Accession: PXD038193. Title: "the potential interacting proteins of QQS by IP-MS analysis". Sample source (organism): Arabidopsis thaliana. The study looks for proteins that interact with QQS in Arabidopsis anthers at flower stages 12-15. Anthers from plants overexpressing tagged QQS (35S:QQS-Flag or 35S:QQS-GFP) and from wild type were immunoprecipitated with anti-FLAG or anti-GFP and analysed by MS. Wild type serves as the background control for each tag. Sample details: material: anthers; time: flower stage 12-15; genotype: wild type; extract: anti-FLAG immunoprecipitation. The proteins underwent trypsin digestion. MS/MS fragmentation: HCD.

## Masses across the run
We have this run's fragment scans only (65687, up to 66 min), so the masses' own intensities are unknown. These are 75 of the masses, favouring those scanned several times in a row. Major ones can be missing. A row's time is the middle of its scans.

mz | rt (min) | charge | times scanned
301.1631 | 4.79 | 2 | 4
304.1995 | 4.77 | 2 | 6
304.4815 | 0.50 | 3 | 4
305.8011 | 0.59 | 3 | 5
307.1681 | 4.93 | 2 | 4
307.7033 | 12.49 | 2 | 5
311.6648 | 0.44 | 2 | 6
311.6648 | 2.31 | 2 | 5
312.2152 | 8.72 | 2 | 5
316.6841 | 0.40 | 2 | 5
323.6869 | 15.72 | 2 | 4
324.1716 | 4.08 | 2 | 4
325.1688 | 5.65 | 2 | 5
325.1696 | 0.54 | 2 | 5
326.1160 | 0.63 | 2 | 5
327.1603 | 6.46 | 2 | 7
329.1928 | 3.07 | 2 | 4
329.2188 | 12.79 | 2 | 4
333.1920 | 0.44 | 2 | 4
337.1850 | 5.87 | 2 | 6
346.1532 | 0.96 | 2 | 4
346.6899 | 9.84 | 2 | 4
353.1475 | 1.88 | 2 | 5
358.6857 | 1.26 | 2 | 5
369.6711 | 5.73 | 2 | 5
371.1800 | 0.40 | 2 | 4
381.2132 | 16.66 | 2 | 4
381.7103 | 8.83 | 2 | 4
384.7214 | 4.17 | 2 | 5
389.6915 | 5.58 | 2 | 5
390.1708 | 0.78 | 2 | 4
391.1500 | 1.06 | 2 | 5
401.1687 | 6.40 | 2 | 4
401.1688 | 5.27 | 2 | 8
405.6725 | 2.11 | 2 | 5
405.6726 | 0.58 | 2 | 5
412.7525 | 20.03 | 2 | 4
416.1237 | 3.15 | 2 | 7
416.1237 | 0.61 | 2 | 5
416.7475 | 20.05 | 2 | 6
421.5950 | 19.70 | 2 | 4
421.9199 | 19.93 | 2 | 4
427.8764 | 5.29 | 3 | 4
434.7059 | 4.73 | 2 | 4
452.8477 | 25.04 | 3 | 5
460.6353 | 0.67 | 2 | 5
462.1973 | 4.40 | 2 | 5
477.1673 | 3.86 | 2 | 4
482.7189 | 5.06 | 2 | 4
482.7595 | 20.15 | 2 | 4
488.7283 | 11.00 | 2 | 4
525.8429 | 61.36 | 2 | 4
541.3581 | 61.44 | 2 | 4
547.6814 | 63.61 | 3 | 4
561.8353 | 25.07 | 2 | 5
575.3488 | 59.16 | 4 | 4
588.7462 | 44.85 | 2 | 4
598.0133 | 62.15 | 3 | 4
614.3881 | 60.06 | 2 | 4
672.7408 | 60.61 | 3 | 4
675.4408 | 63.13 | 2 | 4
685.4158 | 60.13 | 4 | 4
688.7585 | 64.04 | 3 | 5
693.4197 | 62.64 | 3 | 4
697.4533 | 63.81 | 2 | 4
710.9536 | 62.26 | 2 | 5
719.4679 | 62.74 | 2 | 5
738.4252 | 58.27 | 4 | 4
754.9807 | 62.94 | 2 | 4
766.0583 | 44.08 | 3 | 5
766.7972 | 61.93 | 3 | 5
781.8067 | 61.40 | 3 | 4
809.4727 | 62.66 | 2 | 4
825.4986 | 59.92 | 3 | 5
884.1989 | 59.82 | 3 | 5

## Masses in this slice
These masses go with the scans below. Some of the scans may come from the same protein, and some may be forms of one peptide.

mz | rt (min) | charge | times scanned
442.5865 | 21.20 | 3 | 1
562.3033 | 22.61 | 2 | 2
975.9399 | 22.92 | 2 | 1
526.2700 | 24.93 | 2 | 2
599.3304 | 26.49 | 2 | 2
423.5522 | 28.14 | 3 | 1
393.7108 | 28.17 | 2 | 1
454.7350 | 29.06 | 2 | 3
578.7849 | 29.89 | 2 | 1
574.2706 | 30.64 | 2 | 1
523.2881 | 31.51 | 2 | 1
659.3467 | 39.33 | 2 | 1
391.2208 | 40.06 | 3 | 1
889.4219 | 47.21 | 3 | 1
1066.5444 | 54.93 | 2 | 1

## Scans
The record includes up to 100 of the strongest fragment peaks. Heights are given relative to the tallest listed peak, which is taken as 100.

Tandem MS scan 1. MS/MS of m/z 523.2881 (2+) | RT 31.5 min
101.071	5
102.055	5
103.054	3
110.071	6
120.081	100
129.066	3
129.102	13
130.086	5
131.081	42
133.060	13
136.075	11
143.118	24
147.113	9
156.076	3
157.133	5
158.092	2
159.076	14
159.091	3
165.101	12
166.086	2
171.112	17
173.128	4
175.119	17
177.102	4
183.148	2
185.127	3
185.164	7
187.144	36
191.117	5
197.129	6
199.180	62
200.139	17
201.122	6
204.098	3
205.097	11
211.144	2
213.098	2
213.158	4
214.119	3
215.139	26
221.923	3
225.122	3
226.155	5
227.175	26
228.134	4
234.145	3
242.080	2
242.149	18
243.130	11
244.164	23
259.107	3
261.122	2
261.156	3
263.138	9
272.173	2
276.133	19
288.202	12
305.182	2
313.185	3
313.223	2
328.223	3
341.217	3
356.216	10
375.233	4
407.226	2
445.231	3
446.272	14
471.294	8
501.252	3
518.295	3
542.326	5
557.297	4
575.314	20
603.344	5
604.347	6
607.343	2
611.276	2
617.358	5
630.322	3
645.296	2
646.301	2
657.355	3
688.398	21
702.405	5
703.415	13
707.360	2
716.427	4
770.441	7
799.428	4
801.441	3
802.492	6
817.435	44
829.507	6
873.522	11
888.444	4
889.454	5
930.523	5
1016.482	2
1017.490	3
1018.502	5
Fragment matches: {"y(1)": 147.113, "y(2)": 261.156, "y(4)": 471.294, "y(5)": 542.326, "y(6)": 657.355, "y(7)": 770.441, "b(2)": 276.133, "y(1)-H2O": 129.102, "y(1)-NH3": 130.086, "b(2)-NH3": 259.107, "immonium Q": 101.071, "immonium F": 120.081}
Proposed sequence: FQLDAPLNK
Match probability: 0.99
Runners-up: none
Likely interfering peptide: TLLVVNVASK (2+), giving b(2) 215.139, y(2) 234.145, y(3) 305.182, b(3) 328.223, y(5) 518.295, y(6) 617.358, y(7) 716.427, y(8) 829.507

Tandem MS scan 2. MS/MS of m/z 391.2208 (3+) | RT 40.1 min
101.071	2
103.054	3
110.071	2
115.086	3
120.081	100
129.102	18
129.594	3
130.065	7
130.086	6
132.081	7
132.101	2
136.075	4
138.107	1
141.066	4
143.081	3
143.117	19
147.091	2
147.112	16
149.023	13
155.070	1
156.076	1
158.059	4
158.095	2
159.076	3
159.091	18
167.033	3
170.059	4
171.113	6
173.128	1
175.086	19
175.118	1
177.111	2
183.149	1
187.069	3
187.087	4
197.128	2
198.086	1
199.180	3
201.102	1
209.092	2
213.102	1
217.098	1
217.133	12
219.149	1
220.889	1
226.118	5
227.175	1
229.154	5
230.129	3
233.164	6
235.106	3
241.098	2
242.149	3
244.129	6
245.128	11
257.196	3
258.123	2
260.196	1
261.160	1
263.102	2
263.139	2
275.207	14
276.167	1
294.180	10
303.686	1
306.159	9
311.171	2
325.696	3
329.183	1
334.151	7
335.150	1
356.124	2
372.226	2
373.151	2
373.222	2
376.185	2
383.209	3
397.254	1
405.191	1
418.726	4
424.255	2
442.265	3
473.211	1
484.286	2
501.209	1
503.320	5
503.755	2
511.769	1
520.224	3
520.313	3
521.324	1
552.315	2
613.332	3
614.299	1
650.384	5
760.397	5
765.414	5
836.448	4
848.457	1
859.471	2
Fragment matches: {"y(1)": 147.112, "y(2)": 260.196, "y(3)": 397.254, "y(4)": 484.286, "y(5)": 613.332, "y(6)": 760.397, "y(7)": 859.471, "b(2)": 171.113, "b(3)": 242.149, "y(1)-H2O": 129.102, "y(1)-NH3": 130.086, "a(2)": 143.117, "int VFE": 376.185, "int FESH": 501.209, "immonium H": 110.071, "immonium F": 120.081}
Proposed sequence: GLAAVFESHLK
Match probability: 0.99
Runners-up: none
Likely interfering peptide: FWADFIDKK (3+), giving y(2) 275.207, b(3) 405.191, y(4) 503.320, y(5) 650.384, y(6) 765.414, y(7) 836.448

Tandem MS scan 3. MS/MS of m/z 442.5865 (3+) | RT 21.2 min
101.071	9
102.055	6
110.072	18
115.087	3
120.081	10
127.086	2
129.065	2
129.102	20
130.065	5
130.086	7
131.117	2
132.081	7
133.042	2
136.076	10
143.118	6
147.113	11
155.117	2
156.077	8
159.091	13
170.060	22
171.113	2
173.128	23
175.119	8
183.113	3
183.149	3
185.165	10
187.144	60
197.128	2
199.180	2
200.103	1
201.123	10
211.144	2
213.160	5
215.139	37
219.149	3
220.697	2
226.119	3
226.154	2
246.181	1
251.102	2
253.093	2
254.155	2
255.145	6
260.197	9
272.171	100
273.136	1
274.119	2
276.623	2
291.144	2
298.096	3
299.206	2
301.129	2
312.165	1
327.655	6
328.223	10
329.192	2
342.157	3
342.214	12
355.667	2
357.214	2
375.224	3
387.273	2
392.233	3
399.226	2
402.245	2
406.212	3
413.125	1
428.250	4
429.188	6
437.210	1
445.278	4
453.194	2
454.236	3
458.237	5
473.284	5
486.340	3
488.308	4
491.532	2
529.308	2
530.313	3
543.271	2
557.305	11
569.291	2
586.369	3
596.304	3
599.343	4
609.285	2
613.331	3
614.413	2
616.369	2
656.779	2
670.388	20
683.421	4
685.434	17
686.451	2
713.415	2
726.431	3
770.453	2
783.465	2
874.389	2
Fragment matches: {"y(1)": 147.113, "y(2)": 260.197, "y(3)": 375.224, "y(4)": 488.308, "y(5)": 616.369, "y(6)": 713.415, "y(6)²⁺": 357.214, "b(3)": 299.206, "b(4)": 428.250, "b(6)": 613.331, "y(1)-H2O": 129.102, "y(1)-NH3": 130.086, "y(5)-NH3": 599.343, "b(6)-NH3": 596.304, "immonium Q": 101.071, "immonium E": 102.055}
Proposed sequence: KGIEQGPQIDLK
Match probability: 0.90
Runners-up: none

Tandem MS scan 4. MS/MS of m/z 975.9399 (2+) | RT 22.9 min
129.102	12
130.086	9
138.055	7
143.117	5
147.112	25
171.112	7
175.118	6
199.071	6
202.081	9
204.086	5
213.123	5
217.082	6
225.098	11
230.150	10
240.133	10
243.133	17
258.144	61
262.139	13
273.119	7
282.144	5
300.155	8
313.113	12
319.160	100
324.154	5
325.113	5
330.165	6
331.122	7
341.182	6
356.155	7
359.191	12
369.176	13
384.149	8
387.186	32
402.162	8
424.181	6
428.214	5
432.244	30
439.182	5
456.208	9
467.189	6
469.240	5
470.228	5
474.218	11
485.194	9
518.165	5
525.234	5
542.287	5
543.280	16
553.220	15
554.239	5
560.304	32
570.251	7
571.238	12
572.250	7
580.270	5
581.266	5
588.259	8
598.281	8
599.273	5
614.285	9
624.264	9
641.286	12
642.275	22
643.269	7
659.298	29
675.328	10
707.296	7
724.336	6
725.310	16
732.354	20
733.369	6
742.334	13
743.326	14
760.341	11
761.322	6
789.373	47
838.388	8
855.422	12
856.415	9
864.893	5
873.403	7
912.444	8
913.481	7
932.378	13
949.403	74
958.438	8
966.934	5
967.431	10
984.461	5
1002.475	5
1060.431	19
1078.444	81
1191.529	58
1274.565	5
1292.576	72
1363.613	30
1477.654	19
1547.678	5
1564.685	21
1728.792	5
Fragment matches: {"y(1)": 147.112, "y(2)": 262.139, "y(3)": 319.160, "y(4)": 432.244, "y(5)": 560.304, "y(6)": 675.328, "y(7)": 732.354, "y(8)": 789.373, "y(9)": 949.403, "y(10)": 1078.444, "y(11)": 1191.529, "y(12)": 1292.576, "y(13)": 1363.613, "y(14)": 1477.654, "y(15)": 1564.685, "b(3)": 258.144, "b(4)": 387.186, "b(5)": 474.218, "b(6)": 588.259, "b(7)": 659.298, "b(8)": 760.341, "b(10)": 1002.475, "y(1)-H2O": 129.102, "y(1)-NH3": 130.086, "y(5)-H2O": 542.287, "y(5)-NH3": 543.280, "y(9)-NH3": 932.378, "y(10)-H2O": 1060.431, "y(12)-H2O": 1274.565, "b(3)-H2O": 240.133, "b(4)-H2O": 369.176, "b(5)-H2O": 456.208, "b(6)-H2O": 570.251, "b(6)-NH3": 571.238, "b(7)-H2O": 641.286, "b(7)-NH3": 642.275, "b(8)-H2O": 742.334, "b(8)-NH3": 743.326, "b(9)-H2O": 855.422, "b(10)-H2O": 984.461, "a(3)": 230.150, "a(4)": 359.191, "p-H2O²⁺": 966.934, "p-NH3²⁺": 967.431, "int GI-CO": 143.117, "int GI": 171.112, "int ES-H2O": 199.071, "int SN": 202.081, "int ES": 217.082, "int IE": 243.133, "int SNA": 273.119, "int GIE-H2O": 282.144, "int GIE": 300.155, "int ESN-H2O": 313.113, "int IES": 330.165, "int ESN": 331.122, "int ESNA": 402.162}
Proposed sequence: SGIESNATLEC(cam)GGDQIGDK
Match probability: 0.99
Runners-up: none

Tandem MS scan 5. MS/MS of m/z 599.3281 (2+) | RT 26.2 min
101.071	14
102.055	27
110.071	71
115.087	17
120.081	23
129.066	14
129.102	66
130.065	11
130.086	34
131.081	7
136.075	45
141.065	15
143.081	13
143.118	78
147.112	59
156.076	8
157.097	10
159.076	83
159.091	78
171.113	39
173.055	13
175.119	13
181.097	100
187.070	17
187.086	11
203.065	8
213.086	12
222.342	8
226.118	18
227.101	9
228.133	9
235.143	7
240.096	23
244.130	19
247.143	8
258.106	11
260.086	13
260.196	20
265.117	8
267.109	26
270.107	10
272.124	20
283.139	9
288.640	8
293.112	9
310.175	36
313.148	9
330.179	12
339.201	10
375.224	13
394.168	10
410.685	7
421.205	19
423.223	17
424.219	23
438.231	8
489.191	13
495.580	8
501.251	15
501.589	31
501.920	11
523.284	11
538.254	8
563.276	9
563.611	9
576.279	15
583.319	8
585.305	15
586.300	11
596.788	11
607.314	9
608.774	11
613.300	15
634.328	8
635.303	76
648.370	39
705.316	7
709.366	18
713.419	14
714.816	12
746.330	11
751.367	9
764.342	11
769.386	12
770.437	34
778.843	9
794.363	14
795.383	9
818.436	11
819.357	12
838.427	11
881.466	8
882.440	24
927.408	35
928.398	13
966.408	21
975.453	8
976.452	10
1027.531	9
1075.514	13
Against scan 3, this peptide measures about 128.10 Da lighter. Shared peaks include scan 3's y(1), y(2), y(3) and y(6). Shifted by that mass: scan 3's b(3) to 171.113 (b(2) here).
Fragment matches: {"y(1)": 147.112, "y(2)": 260.196, "y(3)": 375.224, "y(6)": 713.419, "y(7)": 770.437, "y(9)": 1027.531, "b(2)": 171.113, "y(1)-H2O": 129.102, "y(1)-NH3": 130.086, "y(8)-NH3": 881.466, "a(2)": 143.118, "immonium Q": 101.071, "immonium E": 102.055}
Proposed sequence: GIEQGPQIDLK
Match probability: 0.99
Runners-up: none

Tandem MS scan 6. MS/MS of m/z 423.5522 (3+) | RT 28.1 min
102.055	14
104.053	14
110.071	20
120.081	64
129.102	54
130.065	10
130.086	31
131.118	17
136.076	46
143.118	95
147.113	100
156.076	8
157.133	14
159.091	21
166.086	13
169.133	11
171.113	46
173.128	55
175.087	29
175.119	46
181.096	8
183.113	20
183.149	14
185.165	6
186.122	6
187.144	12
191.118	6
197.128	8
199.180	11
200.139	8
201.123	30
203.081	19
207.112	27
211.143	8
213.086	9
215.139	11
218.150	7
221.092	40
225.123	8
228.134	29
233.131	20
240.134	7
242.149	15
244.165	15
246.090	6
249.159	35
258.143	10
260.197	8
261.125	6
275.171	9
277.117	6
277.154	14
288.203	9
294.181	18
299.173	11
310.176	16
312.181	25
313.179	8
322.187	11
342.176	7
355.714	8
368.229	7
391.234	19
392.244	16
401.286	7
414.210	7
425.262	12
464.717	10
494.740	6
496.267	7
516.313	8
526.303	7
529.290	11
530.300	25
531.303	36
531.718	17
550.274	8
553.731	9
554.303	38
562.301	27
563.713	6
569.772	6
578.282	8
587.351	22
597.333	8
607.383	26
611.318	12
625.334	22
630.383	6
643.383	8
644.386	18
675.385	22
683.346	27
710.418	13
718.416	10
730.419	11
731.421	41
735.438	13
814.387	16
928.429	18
Fragment matches: {"y(1)": 175.119, "y(2)": 312.181, "y(3)": 425.262, "y(4)": 554.303, "y(5)": 683.346, "y(5)²⁺": 342.176, "y(6)": 814.387, "y(7)": 928.429, "y(7)²⁺": 464.717, "y(10)²⁺": 578.282, "b(2)": 171.113, "b(3)": 228.134, "y(10)-NH3²⁺": 569.772, "a(2)": 143.118, "a(3)": 200.139, "immonium E": 102.055, "immonium M": 104.053, "immonium H": 110.071}
Proposed sequence: LGGINMEELHR
Match probability: 0.99
Runners-up: none

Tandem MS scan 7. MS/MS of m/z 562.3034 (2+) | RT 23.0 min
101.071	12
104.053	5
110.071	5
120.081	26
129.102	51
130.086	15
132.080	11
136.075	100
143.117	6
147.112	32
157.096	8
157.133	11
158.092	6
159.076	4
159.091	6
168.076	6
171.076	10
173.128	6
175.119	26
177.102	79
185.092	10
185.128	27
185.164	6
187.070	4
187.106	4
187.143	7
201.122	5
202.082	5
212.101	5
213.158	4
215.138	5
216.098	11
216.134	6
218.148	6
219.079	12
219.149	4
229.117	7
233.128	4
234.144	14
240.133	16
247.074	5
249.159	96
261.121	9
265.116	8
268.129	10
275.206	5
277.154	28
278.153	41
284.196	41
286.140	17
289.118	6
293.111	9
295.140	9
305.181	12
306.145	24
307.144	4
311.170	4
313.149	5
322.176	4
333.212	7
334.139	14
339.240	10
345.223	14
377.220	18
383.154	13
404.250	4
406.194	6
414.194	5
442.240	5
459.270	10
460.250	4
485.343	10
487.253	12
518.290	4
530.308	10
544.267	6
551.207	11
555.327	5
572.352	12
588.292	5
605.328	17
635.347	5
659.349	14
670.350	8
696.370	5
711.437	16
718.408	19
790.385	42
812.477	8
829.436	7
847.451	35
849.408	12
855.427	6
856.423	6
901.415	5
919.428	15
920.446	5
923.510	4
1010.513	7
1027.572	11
Fragment matches: {"y(1)": 147.112, "y(2)": 218.148, "y(3)": 305.181, "y(4)": 404.250, "y(5)": 518.290, "y(6)": 605.328, "y(7)": 718.408, "y(8)": 847.451, "y(9)": 1010.513, "b(2)": 277.154, "b(3)": 406.194, "y(1)-H2O": 129.102, "y(1)-NH3": 130.086, "y(2)-NH3": 201.122, "y(8)-H2O": 829.436, "a(2)": 249.159, "immonium Y": 136.075}
Proposed sequence: LYELSNVSAK
Match probability: 0.99
Runners-up: none

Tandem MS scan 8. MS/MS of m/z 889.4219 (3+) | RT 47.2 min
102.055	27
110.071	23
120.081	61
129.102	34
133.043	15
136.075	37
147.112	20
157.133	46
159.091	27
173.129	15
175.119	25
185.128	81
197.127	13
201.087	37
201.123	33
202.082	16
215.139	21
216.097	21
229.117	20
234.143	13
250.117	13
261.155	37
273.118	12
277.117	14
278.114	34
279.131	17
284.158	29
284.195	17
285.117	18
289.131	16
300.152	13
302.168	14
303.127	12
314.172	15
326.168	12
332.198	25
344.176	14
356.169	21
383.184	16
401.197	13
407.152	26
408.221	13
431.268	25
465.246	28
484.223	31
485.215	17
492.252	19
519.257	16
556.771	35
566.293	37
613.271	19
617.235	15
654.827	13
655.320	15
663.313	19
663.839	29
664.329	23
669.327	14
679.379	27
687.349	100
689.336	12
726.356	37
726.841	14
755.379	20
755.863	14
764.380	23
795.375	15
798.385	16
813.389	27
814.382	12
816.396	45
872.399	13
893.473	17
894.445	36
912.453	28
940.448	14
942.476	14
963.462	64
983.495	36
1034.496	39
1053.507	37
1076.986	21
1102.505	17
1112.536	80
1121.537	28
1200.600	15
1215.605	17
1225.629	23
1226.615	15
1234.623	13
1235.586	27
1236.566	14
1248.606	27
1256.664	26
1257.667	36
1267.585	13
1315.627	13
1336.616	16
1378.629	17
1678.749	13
Fragment matches: {"y(1)": 147.112, "y(3)": 261.155, "y(4)": 408.221, "y(5)": 465.246, "y(6)": 566.293, "y(7)": 679.379, "y(9)": 893.473, "y(10)": 1053.507, "y(12)": 1267.585, "y(16)": 1678.749, "y(20)²⁺": 1076.986, "b(2)": 185.128, "b(3)": 314.172, "b(4)": 401.197, "y(1)-H2O": 129.102, "a(2)": 157.133, "immonium E": 102.055, "immonium F": 120.081, "immonium C(cam)": 133.043}
Proposed sequence: LAESLDAC(cam)KPNEADVC(cam)DVITGFGGK
Match probability: 0.99
Runners-up: none

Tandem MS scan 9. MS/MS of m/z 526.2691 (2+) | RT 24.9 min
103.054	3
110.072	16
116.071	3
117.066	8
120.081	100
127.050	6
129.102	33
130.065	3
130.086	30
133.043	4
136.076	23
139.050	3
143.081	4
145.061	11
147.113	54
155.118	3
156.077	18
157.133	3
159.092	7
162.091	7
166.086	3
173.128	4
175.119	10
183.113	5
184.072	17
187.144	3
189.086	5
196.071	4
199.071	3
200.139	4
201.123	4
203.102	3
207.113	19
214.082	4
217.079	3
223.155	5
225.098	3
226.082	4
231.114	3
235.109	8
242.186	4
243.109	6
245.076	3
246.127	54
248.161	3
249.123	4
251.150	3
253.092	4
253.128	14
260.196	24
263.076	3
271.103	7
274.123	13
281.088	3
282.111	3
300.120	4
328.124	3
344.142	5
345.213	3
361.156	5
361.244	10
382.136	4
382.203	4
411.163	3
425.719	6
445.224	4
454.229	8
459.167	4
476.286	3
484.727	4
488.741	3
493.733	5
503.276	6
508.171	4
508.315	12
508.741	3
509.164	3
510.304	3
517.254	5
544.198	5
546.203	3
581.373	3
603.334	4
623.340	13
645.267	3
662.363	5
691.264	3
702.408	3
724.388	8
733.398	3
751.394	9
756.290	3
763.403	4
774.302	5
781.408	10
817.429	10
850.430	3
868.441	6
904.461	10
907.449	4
Fragment matches: {"y(1)": 147.113, "y(2)": 260.196, "y(5)": 603.334, "y(6)": 702.408, "y(7)": 817.429, "y(8)": 904.461, "b(2)": 235.109, "y(1)-H2O": 129.102, "y(1)-NH3": 130.086, "y(2)-H2O": 242.186, "a(2)": 207.113, "int VDE": 344.142, "immonium F": 120.081}
Proposed sequence: FSDVDEVIK
Match probability: 0.99
Runners-up: none

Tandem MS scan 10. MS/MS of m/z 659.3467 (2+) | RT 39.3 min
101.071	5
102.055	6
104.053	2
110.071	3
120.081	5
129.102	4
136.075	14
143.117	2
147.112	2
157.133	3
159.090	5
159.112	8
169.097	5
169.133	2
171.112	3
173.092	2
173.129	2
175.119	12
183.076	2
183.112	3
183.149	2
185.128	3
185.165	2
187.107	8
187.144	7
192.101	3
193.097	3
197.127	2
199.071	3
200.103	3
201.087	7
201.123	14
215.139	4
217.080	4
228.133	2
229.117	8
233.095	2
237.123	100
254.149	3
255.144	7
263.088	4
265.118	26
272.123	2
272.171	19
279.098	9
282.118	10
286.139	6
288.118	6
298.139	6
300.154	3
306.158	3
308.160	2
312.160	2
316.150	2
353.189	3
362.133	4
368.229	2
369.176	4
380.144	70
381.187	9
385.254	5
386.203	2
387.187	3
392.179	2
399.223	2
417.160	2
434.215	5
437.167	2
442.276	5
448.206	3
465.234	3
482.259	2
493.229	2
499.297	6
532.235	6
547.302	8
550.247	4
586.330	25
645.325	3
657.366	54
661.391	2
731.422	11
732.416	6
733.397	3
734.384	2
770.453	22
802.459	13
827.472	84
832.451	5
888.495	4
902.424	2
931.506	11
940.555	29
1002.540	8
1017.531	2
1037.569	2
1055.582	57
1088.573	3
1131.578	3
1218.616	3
Fragment matches: {"y(1)": 175.119, "y(2)": 306.158, "y(3)": 434.215, "y(4)": 547.302, "y(6)": 731.422, "y(7)": 802.459, "y(8)": 931.506, "y(9)": 1002.540, "y(10)": 1131.578, "y(11)": 1218.616, "b(2)": 187.107, "b(3)": 316.150, "b(4)": 387.187, "b(2)-H2O": 169.097, "b(3)-H2O": 298.139, "b(4)-H2O": 369.176, "a(2)": 159.112, "immonium Q": 101.071, "immonium E": 102.055, "immonium M": 104.053}
Proposed sequence: VSEAEAALLQMR
Match probability: 0.90
Runners-up: none

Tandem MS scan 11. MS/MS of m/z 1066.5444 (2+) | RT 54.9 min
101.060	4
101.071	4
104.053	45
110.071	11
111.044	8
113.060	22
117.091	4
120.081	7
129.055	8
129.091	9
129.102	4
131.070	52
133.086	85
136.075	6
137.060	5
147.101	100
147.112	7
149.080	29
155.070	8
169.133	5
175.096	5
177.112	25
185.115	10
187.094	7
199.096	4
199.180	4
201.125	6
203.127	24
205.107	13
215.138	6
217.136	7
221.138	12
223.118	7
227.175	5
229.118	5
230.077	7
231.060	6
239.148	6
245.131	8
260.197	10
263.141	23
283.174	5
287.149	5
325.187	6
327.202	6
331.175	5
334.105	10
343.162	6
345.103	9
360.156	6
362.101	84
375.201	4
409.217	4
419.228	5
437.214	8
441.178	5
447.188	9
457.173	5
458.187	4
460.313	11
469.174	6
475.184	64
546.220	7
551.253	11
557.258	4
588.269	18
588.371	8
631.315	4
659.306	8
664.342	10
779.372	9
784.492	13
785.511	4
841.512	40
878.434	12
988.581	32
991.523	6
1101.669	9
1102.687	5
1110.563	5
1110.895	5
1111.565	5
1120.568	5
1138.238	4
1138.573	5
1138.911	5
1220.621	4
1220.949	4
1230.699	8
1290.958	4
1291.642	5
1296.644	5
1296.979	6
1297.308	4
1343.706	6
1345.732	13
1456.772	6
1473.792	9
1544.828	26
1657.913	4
Fragment matches: {"y(1)": 147.112, "y(2)": 260.197, "y(4)": 460.313, "y(5)": 588.371, "y(7)": 784.492, "y(8)": 841.512, "y(9)": 988.581, "y(10)": 1101.669, "y(11)": 1230.699, "y(12)": 1345.732, "y(13)": 1473.792, "y(14)": 1544.828, "y(15)": 1657.913, "b(2)": 231.060, "b(3)": 362.101, "b(4)": 475.184, "b(5)": 588.269, "b(6)": 659.306, "y(1)-H2O": 129.102, "y(13)-NH3": 1456.772, "b(4)-H2O": 457.173, "a(3)": 334.105, "a(4)": 447.188, "a(6)": 631.315, "int PVQ": 325.187, "int DML": 360.156, "immonium Q": 101.071, "immonium M": 104.053, "immonium F": 120.081}
Proposed sequence: DDMLIAQDEIFGPVQSILK
Match probability: 0.90
Runners-up: none

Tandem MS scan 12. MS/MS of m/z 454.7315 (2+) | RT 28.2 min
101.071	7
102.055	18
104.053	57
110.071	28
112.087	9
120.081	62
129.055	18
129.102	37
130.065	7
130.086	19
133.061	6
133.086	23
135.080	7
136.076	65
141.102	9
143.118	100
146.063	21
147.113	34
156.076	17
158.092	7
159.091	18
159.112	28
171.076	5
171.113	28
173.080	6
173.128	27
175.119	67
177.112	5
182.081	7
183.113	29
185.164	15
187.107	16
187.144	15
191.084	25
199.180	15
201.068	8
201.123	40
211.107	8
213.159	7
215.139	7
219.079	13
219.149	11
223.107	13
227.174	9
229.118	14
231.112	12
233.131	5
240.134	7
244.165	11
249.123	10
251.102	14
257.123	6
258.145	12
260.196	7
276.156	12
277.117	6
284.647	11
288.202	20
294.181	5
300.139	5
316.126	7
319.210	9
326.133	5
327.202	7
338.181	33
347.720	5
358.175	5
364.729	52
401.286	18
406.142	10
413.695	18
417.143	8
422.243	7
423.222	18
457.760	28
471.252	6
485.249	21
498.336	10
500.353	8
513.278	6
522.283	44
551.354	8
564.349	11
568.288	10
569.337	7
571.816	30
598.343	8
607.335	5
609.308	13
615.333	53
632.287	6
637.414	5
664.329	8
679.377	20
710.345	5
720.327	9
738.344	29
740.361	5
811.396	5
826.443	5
Fragment matches: {"y(1)": 147.113, "y(2)": 276.156, "y(3)": 423.222, "y(4)": 609.308, "y(5)": 738.344, "b(2)": 171.113, "y(1)-H2O": 129.102, "y(1)-NH3": 130.086, "y(2)-H2O": 258.145, "a(2)": 143.118, "immonium E": 102.055, "immonium F": 120.081, "immonium W": 159.091}
Proposed sequence: AVEWFEK
Match probability: 0.98
Runners-up: none

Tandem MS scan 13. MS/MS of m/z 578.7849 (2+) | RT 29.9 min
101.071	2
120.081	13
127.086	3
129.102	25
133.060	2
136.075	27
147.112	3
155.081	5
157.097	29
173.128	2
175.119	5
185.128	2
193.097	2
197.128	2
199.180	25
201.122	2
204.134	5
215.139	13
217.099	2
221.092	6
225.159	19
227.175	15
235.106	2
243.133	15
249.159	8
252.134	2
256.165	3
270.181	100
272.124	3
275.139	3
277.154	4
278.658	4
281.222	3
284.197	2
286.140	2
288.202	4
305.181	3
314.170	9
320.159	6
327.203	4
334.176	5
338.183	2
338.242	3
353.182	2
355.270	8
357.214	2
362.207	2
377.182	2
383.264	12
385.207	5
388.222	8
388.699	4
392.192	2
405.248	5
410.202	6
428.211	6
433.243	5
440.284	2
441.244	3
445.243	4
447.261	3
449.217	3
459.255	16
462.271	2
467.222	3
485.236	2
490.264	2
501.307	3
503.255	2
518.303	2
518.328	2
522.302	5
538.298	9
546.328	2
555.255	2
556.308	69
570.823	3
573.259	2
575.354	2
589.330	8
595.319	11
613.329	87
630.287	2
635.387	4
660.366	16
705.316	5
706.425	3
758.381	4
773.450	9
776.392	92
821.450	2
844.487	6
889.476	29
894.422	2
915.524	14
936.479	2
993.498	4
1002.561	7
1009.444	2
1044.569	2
Fragment matches: {"y(1)": 175.119, "y(2)": 338.183, "y(4)": 522.302, "y(5)": 635.387, "y(6)": 706.425, "y(7)": 821.450, "y(8)": 936.479, "y(9)": 993.498, "b(2)": 221.092, "a(2)": 193.097, "immonium Y": 136.075}
Proposed sequence: YGDDALAIYR
Match probability: 0.90
Runners-up: none

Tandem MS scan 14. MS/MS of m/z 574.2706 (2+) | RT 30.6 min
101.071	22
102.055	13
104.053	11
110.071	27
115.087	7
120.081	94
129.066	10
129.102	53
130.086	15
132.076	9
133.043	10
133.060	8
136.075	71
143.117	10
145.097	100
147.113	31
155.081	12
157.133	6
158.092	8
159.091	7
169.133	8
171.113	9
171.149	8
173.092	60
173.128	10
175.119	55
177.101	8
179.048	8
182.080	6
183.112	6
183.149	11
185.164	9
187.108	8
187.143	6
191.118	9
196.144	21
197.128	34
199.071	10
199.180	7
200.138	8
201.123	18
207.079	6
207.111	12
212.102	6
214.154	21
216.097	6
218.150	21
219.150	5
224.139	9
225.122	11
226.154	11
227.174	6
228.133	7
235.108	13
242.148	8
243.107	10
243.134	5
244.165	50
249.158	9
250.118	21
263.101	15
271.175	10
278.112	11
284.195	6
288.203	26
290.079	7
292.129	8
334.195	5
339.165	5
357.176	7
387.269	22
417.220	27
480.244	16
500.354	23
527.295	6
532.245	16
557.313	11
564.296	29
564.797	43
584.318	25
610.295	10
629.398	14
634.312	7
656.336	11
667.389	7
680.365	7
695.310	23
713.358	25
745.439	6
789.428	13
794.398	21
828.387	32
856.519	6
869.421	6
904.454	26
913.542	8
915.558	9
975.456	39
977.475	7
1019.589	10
Fragment matches: {"y(1)": 147.113, "y(2)": 244.165, "y(4)": 527.295, "y(5)": 584.318, "y(6)": 713.358, "y(7)": 828.387, "y(8)": 975.456, "b(2)": 173.092, "y(1)-H2O": 129.102, "y(1)-NH3": 130.086, "y(2)-H2O": 226.154, "b(2)-H2O": 155.081, "a(2)": 145.097, "immonium E": 102.055, "immonium F": 120.081, "immonium W": 159.091}
Proposed sequence: TAFDEGPWPK
Match probability: 0.90
Runners-up: none
Likely interfering peptide: QLDC(cam)ELVIR (2+), giving y(1) 175.119, b(2) 242.148, y(2) 288.203, b(3) 357.176, y(3) 387.269, y(4) 500.354, y(5) 629.398, y(6) 789.428, y(7) 904.454

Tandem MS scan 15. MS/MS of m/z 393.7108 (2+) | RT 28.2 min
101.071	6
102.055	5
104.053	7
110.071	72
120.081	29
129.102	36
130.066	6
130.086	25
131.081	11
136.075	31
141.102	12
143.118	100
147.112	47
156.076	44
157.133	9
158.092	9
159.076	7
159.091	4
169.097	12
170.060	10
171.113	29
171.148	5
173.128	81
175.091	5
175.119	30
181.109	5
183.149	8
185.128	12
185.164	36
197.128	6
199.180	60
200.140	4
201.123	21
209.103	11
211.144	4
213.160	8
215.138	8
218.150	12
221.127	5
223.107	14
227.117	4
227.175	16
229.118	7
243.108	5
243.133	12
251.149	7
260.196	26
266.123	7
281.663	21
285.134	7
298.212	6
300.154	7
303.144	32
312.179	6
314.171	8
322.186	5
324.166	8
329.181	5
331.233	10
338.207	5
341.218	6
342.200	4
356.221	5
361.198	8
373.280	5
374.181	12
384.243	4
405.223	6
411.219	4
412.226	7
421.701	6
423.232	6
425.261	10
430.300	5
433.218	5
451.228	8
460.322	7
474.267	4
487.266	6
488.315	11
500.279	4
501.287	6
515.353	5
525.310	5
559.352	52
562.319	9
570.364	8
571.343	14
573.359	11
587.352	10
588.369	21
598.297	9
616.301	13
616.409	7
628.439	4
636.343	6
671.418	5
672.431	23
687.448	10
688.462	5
Fragment matches: nothing assigned
Proposed sequence: no confident match

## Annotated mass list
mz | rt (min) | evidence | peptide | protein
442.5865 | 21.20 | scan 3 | KGIEQGPQIDLK | ALDH2B4
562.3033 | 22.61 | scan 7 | LYELSNVSAK | NUP85
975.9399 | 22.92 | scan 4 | SGIESNATLEC(cam)GGDQIGDK | ALDH2B4
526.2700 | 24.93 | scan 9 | FSDVDEVIK | ALDH2B4
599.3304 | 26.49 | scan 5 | GIEQGPQIDLK | ALDH2B4
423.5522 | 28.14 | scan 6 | LGGINMEELHR | NUP85
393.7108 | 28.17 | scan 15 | not assigned | -
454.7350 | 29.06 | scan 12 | AVEWFEK | P67
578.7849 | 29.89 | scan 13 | YGDDALAIYR | P67
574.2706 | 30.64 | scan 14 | TAFDEGPWPK | ALDH2B4
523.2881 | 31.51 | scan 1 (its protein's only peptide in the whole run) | FQLDAPLNK | OPR2 (rests on one peptide)
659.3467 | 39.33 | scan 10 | VSEAEAALLQMR | P67
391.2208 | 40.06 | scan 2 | GLAAVFESHLK | P67
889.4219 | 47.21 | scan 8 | LAESLDAC(cam)KPNEADVC(cam)DVITGFGGK | P67
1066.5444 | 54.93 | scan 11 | DDMLIAQDEIFGPVQSILK | ALDH2B4

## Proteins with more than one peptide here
- Scans 2, 8, 10, 12 and 13: 5 peptides of Pentatricopeptide repeat-containing protein At4g16390, chloroplastic (P67, Q8GWE0). These scans cover residues 115-139, 229-235, 365-374, 437-448 and 654-664 of its 702 residues.
- Scans 3, 4, 5, 9, 11 and 14: 6 peptides of Aldehyde dehydrogenase family 2 member B4, mitochondrial (ALDH2B4, Q9SU63). These scans cover residues 106-115, 374-385, 396-414 and 428-455 of its 538 residues.
- Scans 6 and 7: 2 peptides of Nuclear pore complex protein NUP85 (NUP85, Q8RXH2). These scans cover residues 452-462 and 518-527 of its 716 residues.